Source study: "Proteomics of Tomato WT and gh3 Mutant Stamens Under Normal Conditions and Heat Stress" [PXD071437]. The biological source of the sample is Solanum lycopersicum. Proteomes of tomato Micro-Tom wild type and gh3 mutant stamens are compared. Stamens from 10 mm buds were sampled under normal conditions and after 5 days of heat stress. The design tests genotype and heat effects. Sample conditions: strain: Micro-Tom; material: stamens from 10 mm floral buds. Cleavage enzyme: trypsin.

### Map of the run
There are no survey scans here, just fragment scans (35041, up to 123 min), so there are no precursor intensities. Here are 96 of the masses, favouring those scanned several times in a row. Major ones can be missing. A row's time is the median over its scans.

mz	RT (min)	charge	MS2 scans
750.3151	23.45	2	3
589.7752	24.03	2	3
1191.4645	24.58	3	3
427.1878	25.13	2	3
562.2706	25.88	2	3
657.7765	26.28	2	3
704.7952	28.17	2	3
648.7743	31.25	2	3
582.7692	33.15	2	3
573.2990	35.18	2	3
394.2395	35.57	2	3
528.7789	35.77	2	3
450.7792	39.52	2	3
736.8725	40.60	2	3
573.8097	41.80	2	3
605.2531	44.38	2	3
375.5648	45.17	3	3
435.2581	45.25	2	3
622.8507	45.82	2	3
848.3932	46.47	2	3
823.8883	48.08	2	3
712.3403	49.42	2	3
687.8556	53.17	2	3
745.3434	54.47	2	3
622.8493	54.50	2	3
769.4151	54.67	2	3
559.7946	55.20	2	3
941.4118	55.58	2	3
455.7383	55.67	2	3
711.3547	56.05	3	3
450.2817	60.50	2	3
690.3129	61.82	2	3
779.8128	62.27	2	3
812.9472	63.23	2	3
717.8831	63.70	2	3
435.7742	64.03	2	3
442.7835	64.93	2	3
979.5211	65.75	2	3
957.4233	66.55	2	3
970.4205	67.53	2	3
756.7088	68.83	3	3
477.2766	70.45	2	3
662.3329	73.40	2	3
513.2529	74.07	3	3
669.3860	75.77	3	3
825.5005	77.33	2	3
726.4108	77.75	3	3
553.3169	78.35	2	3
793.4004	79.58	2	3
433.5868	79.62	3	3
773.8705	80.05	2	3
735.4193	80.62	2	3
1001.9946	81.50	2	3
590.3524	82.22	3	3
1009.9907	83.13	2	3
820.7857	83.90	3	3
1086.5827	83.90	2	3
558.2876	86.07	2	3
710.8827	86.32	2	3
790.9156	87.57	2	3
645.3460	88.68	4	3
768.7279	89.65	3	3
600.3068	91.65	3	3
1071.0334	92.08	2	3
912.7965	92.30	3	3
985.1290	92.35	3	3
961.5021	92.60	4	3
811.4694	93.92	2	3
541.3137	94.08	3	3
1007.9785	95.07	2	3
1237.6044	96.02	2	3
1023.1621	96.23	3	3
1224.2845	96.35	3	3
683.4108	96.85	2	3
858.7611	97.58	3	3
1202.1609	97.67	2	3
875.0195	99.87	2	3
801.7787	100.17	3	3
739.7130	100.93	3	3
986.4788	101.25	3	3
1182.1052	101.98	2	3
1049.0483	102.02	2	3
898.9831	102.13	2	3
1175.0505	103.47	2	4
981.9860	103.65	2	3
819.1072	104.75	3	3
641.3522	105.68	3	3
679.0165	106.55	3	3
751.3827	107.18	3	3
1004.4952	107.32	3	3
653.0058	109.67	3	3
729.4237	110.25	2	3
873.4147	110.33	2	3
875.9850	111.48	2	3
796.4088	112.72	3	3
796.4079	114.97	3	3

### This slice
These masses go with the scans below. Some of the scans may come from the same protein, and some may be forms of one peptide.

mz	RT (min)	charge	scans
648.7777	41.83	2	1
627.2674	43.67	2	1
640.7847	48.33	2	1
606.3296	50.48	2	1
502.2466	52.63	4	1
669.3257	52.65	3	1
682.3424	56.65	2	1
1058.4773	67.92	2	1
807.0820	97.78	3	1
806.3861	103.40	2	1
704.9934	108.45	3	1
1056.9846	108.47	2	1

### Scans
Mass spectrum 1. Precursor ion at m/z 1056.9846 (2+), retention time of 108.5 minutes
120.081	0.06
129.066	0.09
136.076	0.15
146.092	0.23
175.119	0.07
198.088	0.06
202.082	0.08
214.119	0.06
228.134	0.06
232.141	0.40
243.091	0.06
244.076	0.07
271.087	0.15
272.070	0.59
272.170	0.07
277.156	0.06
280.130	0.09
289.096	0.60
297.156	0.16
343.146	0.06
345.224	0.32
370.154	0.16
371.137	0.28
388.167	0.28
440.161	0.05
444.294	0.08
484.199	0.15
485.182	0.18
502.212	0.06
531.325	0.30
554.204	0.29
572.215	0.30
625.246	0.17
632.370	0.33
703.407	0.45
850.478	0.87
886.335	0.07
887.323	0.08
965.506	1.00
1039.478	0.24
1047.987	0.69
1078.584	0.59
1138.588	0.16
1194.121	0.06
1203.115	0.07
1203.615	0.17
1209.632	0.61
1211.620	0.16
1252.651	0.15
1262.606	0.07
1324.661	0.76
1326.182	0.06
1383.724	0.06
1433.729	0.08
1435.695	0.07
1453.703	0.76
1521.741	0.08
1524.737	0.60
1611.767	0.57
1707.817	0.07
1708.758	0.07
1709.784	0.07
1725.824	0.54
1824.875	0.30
Ranked matches:
1) QC(cam)VNSAEDMIDFATSVLGR | confident
From: Polygalacturonase non-catalytic subunit AroGP2 (GP2, P93217) (or a close relative)
What each peak is:
- 120.081: imm. F
- 175.119: y1
- 202.082: int NS
- 214.119: int VN
- 232.141: y2
- 271.087: b2-H2O
- 272.070: b2-NH3
- 289.096: b2
- 345.224: y3
- 370.154: b3-H2O
- 371.137: b3-NH3
- 388.167: b3
- 444.294: y4
- 484.199: b4-H2O
- 485.182: b4-NH3
- 502.212: b4
- 531.325: y5
- 572.215: b5-NH3
- 632.370: y6
- 703.407: y7
- 850.478: y8
- 886.335: b8-H2O
- 887.323: b8-NH3
- 965.506: y9
- 1047.987: p-H2O^2
- 1078.584: y10
- 1209.632: y11
- 1324.661: y12
- 1435.695: y13-H2O
- 1453.703: y13
- 1524.737: y14
- 1611.767: y15
- 1707.817: y16-H2O
- 1725.824: y16
- 1824.875: y17

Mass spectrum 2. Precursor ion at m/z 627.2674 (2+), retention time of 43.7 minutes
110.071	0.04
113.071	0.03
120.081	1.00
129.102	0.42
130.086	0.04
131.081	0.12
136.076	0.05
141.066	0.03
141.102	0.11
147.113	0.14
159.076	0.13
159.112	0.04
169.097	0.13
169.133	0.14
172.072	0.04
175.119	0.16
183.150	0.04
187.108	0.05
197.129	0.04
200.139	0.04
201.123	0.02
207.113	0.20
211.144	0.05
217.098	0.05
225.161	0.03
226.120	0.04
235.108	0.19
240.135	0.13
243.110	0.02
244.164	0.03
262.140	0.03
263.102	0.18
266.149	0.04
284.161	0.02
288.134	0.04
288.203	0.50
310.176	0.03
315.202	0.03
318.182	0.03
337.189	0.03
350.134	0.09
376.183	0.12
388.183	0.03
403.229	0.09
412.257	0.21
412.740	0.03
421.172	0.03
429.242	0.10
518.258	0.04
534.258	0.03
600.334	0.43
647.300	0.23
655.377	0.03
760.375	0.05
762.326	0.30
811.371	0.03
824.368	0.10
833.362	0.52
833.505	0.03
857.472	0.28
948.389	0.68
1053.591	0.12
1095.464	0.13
Ranked matches:
1) ASFDADEDDIR | confident
From: Protein DETOXIFICATION (LOC101266307, A0A3Q7J6H4)
What each peak is:
- 120.081: imm. F
- 131.081: a2
- 141.066: b2-H2O
- 159.076: b2
- 175.119: y1
- 207.113: int SF-CO
- 217.098: int SF-H2O
- 235.108: int SF
- 263.102: int FD
- 288.134: b3-H2O
- 288.203: y2
- 350.134: int SFD
- 403.229: y3
- 421.172: b4
- 518.258: y4
- 647.300: y5
- 762.326: y6
- 833.362: y7
- 948.389: y8
- 1095.464: y9

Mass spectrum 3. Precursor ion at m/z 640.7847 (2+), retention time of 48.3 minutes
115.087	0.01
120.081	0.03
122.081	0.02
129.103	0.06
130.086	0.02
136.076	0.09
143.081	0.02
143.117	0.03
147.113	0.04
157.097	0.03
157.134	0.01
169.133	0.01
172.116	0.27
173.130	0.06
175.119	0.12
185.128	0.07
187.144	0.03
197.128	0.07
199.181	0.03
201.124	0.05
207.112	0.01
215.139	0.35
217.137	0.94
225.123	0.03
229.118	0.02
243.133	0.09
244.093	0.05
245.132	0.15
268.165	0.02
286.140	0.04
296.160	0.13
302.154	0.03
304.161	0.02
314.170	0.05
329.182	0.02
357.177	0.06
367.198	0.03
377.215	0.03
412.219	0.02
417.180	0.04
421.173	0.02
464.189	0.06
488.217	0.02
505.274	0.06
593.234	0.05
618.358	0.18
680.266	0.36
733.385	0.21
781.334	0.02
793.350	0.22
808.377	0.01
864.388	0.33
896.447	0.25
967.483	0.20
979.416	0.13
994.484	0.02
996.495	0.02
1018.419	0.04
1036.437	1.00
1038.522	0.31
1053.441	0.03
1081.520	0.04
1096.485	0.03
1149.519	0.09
Ranked matches:
1) MIGDALSEC(cam)ER | confident
From: Polygalacturonase non-catalytic subunit AroGP2 (GP2, P93217) (or a close relative)
What each peak is:
- 157.134: int AL-CO
- 173.130: int LS-CO
- 175.119: y1
- 185.128: int AL
- 201.124: int LS
- 217.137: a2
- 244.093: int GDA
- 245.132: b2
- 286.140: int IGD
- 302.154: b3
- 304.161: y2
- 357.177: int IGDA
- 417.180: b4
- 464.189: y3
- 488.217: b5
- 593.234: y4
- 680.266: y5
- 793.350: y6
- 864.388: y7
- 979.416: y8
- 1018.419: y9-H2O
- 1036.437: y9
- 1149.519: y10
Another precursor seems to contribute: EIAAYDIQTTR, 2+, precursor 640.83. Ions: b2 243.133, b3 314.170, y3 377.215, y4 505.274, y5 618.358, y6 733.385, y7 896.447, y8 967.483, y9 1038.522

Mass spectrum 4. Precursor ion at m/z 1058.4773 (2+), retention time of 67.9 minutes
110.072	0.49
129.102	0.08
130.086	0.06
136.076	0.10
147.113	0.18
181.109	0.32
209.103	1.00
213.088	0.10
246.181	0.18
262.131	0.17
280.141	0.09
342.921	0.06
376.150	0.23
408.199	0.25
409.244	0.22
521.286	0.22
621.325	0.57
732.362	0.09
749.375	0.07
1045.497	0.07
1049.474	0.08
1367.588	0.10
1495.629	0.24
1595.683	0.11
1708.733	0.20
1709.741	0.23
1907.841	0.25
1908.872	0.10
Ranked matches: not identified

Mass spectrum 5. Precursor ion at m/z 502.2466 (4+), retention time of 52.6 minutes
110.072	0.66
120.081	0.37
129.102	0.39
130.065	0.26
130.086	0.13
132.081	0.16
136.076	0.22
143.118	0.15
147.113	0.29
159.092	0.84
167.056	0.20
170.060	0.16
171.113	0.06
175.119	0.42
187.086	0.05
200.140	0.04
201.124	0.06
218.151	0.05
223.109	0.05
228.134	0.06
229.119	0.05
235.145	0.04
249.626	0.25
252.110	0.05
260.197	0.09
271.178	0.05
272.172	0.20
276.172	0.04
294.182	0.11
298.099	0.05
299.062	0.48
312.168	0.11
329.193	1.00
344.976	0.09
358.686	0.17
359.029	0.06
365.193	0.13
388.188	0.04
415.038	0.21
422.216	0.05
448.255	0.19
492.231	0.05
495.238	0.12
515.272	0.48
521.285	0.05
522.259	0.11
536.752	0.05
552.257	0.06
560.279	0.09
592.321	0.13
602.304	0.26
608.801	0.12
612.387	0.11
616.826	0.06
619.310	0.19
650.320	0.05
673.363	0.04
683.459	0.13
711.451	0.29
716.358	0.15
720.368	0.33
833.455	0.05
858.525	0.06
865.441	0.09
Ranked matches:
1) INHGVAIC(cam)HVDTSSWGPR | confident
From: Polygalacturonase non-catalytic subunit AroGP2 (GP2, P93217) (or a close relative)
What each peak is:
- 110.072: imm. H
- 143.118: int VA-CO
- 159.092: imm. W
- 171.113: int VA
- 175.119: y1
- 200.140: a2
- 228.134: b2
- 249.626: y4-NH3^2
- 252.110: int NH
- 272.172: y2
- 298.099: int C(cam)H
- 312.168: y3-NH3
- 329.193: y3
- 365.193: b3
- 422.216: b4
- 515.272: y4
- 521.285: b5
- 592.321: b6
- 602.304: y5
- 608.801: b11^2
- 650.320: b12-H2O^2
- 865.441: b8

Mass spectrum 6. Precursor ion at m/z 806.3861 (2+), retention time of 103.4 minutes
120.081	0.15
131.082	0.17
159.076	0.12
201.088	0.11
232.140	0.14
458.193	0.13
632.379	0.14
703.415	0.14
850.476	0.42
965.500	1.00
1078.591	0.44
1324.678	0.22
Compared with scan 1, this peptide measures about 501.20 Da lighter. Recurring here: scan 1's y2, y6, y7, y8, y9, y10 and y12.
Ranked matches:
1) SAEDMIDFATSVLGR | confident
From: Polygalacturonase non-catalytic subunit AroGP2 (GP2, P93217) (or a close relative)
What each peak is:
- 120.081: imm. F
- 131.082: a2
- 159.076: b2
- 201.088: int AE
- 232.140: y2
- 632.379: y6
- 703.415: y7
- 850.476: y8
- 965.500: y9
- 1078.591: y10
- 1324.678: y12

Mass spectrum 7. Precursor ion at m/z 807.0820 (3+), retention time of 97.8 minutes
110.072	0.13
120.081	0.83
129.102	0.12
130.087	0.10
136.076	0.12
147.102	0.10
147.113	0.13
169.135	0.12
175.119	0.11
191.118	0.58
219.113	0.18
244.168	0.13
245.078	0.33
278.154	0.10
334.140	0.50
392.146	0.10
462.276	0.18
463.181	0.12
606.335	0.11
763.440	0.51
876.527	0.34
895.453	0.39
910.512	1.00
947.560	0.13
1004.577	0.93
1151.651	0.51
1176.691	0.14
Ranked matches: no confident match

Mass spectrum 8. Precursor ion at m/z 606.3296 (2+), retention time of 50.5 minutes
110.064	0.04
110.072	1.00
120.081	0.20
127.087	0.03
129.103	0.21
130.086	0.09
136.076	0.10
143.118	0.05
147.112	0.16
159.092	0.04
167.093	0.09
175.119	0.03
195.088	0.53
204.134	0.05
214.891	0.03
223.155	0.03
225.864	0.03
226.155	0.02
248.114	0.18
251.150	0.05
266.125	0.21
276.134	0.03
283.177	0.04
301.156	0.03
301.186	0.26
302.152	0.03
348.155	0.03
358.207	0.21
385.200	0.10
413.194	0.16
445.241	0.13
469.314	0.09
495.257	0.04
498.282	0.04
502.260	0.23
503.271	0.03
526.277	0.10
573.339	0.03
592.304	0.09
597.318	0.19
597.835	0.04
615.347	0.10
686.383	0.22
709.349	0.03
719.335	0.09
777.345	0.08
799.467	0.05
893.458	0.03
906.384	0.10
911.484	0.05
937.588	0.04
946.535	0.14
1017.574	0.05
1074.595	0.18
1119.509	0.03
Ranked matches:
1) HGAFIALGSGPGK | confident
From: Polygalacturonase non-catalytic subunit AroGP2 (GP2, P93217)
What each peak is:
- 110.072: imm. H
- 120.081: imm. F
- 129.103: y1-H2O
- 130.086: y1-NH3
- 147.112: y1
- 167.093: a2
- 195.088: b2
- 204.134: y2
- 248.114: b3-H2O
- 266.125: b3
- 276.134: int GAF
- 283.177: y3-H2O
- 301.186: y3
- 358.207: y4
- 385.200: a4
- 413.194: b4
- 445.241: y5
- 498.282: a5
- 502.260: y6
- 526.277: b5
- 597.318: b6
- 615.347: y7
- 686.383: y8
- 799.467: y9
- 893.458: b10-H2O
- 946.535: y10
- 1017.574: y11
- 1074.595: y12

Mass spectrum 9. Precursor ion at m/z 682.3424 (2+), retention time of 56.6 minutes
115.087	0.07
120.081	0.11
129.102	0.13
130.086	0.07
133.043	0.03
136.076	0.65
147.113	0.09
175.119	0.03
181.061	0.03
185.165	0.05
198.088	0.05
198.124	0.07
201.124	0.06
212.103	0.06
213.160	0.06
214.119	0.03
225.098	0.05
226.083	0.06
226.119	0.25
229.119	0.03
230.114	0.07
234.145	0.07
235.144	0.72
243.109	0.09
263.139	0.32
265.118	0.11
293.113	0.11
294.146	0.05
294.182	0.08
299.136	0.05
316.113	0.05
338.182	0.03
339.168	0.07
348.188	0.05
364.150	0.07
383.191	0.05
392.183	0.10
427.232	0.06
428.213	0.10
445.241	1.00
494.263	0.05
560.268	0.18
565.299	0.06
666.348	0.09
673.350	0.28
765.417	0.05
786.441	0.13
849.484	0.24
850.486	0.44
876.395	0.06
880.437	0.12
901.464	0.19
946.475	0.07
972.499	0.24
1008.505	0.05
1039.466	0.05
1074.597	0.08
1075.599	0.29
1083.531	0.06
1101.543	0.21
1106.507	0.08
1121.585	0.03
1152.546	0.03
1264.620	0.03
Ranked matches:
1) VYEADILDPNSK | confident
From: Polygalacturonase non-catalytic subunit AroGP2 (GP2, P93217) (or a close relative)
What each peak is:
- 129.102: y1-H2O
- 130.086: y1-NH3
- 136.076: imm. Y
- 147.113: y1
- 201.124: int DI-CO
- 212.103: int PN
- 229.119: int DI
- 234.145: y2
- 235.144: a2
- 263.139: b2
- 265.118: int YE-CO
- 293.113: int YE
- 299.136: int PNS
- 316.113: int EAD
- 348.188: y3
- 364.150: int YEA
- 392.183: b3
- 427.232: y4-H2O
- 428.213: y4-NH3
- 445.241: y4
- 560.268: y5
- 673.350: y6
- 786.441: y7
- 901.464: y8
- 972.499: y9
- 1083.531: y10-H2O
- 1101.543: y10

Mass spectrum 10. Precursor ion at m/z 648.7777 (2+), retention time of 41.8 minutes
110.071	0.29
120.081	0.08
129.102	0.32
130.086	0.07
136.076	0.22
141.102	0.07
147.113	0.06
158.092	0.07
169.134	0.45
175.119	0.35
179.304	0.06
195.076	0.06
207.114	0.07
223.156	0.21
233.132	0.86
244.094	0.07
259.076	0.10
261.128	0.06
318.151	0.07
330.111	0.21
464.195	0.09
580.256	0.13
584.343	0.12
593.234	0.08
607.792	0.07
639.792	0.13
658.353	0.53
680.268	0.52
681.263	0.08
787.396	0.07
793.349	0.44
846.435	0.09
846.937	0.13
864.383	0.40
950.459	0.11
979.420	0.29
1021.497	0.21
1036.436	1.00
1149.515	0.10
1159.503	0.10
Against scan 3, the neutral mass is about 15.99 Da heavier. Recurring here: scan 3's y3, y4, y5, y6, y7, y8, y9 and y10.
Ranked matches:
1) M(ox)IGDALSEC(cam)ER | probable
From: Polygalacturonase non-catalytic subunit AroGP2 (GP2, P93217) (or a close relative)
What each peak is:
- 158.092: y1-NH3
- 175.119: y1
- 233.132: a2
- 244.094: int GDA
- 261.128: b2
- 318.151: b3
- 464.195: y3
- 593.234: y4
- 680.268: y5
- 793.349: y6
- 864.383: y7
- 979.420: y8
- 1036.436: y9
- 1149.515: y10

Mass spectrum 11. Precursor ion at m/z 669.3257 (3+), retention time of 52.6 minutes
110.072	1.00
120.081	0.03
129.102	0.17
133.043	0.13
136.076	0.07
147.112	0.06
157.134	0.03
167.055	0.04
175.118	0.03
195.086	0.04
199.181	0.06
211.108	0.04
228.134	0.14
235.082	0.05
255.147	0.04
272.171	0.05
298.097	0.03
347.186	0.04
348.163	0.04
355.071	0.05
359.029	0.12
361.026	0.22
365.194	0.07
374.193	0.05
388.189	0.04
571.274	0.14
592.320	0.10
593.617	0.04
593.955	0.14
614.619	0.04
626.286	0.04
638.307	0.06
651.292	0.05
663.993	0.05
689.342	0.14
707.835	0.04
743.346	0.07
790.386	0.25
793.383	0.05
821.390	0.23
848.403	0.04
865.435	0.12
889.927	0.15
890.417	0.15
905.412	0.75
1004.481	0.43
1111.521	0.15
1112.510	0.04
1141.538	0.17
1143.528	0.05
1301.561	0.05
The same neutral mass as scan 5, at another charge and at about the same time. Recurring here: that scan's b2, b3, b6, b8, y1 and y2.
Ranked matches:
1) INHGVAIC(cam)HVDTSSWGPR | confident
From: Polygalacturonase non-catalytic subunit AroGP2 (GP2, P93217) (or a close relative)
What each peak is:
- 110.072: imm. H
- 133.043: imm. C(cam)
- 175.118: y1
- 195.086: int HG
- 211.108: b2-NH3
- 228.134: b2
- 255.147: y2-NH3
- 272.171: y2
- 298.097: int C(cam)H
- 347.186: b3-H2O
- 348.163: b3-NH3
- 365.194: b3
- 571.274: y10^2
- 592.320: b6
- 593.617: y16^3
- 651.292: y11^2
- 689.342: y6
- 707.835: y12^2
- 743.346: y13^2
- 790.386: y7
- 821.390: y15^2
- 848.403: b8-NH3
- 865.435: b8
- 889.927: y16^2
- 905.412: y8
- 1004.481: y9
- 1141.538: y10
- 1301.561: y11

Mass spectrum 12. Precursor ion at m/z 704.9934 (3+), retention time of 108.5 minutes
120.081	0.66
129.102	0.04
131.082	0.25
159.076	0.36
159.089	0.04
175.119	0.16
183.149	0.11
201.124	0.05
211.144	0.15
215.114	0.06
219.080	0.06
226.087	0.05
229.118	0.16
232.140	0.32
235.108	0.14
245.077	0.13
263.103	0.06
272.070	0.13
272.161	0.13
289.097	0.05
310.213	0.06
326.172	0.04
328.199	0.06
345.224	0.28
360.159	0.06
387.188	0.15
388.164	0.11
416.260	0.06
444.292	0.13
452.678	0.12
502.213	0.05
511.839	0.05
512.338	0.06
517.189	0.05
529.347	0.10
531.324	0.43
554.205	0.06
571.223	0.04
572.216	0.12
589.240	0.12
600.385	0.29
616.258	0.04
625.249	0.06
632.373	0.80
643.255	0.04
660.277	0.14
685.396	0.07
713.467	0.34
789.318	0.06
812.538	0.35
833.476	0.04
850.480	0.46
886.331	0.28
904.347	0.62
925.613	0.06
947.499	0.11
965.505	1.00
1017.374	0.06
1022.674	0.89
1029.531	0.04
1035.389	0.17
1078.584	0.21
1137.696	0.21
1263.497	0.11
Same neutral mass as scan 1, in a different charge state and at about the same time. Recurring here: that scan's y2, y3, y4, y5, y6, y8, y9 and y10.
Ranked matches:
1) QC(cam)VNSAEDMIDFATSVLGR | confident
From: Polygalacturonase non-catalytic subunit AroGP2 (GP2, P93217) (or a close relative)
What each peak is:
- 120.081: imm. F
- 175.119: y1
- 201.124: int ID-CO
- 215.114: y2-NH3
- 229.118: int ID
- 232.140: y2
- 235.108: int DF-CO
- 245.077: int ED
- 263.103: int DF
- 272.070: b2-NH3
- 289.097: b2
- 328.199: y3-NH3
- 345.224: y3
- 360.159: int DMI
- 388.164: b3
- 444.292: y4
- 502.213: b4
- 531.324: y5
- 572.216: b5-NH3
- 589.240: b5
- 632.373: y6
- 643.255: b6-NH3
- 660.277: b6
- 685.396: y7-H2O
- 789.318: b7
- 850.480: y8
- 886.331: b8-H2O
- 904.347: b8
- 947.499: y9-H2O
- 965.505: y9
- 1017.374: b9-H2O
- 1035.389: b9
- 1078.584: y10
- 1263.497: b11
Another precursor seems to contribute: SALDPIVIAIALGR, 2+, precursor 704.93. Ions: b2 159.076, b3 272.161, b4 387.188, y4 416.260, y5 529.347, y6 600.385, y7 713.467, y8 812.538, y9 925.613, y10 1022.674, y11 1137.696

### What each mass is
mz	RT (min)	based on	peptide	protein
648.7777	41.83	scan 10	M(ox)IGDALSEC(cam)ER	GP2 (or a close relative)
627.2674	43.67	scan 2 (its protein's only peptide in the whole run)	ASFDADEDDIR	Protein DETOXIFICATION (A0A3Q7J6H4) (rests on one peptide)
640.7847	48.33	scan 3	MIGDALSEC(cam)ER	GP2 (or a close relative)
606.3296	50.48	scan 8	HGAFIALGSGPGK	GP2
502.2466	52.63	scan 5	INHGVAIC(cam)HVDTSSWGPR	GP2 (or a close relative)
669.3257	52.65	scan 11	INHGVAIC(cam)HVDTSSWGPR	GP2 (or a close relative)
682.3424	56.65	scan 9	VYEADILDPNSK	GP2 (or a close relative)
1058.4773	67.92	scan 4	unassigned	-
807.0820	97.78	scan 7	unassigned	-
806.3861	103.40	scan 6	SAEDMIDFATSVLGR	GP2 (or a close relative)
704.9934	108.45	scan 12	QC(cam)VNSAEDMIDFATSVLGR	GP2 (or a close relative)
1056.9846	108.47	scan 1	QC(cam)VNSAEDMIDFATSVLGR	GP2 (or a close relative)

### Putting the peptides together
- Scans 1, 3, 5, 6, 8, 9, 10, 11 and 12: 6 peptides of Polygalacturonase non-catalytic subunit AroGP2 (GP2, P93217). These scans cover residues 474-484, 493-511, 567-578 and 581-611 of its 629 residues. 5 of the peptides could also come from a close relative.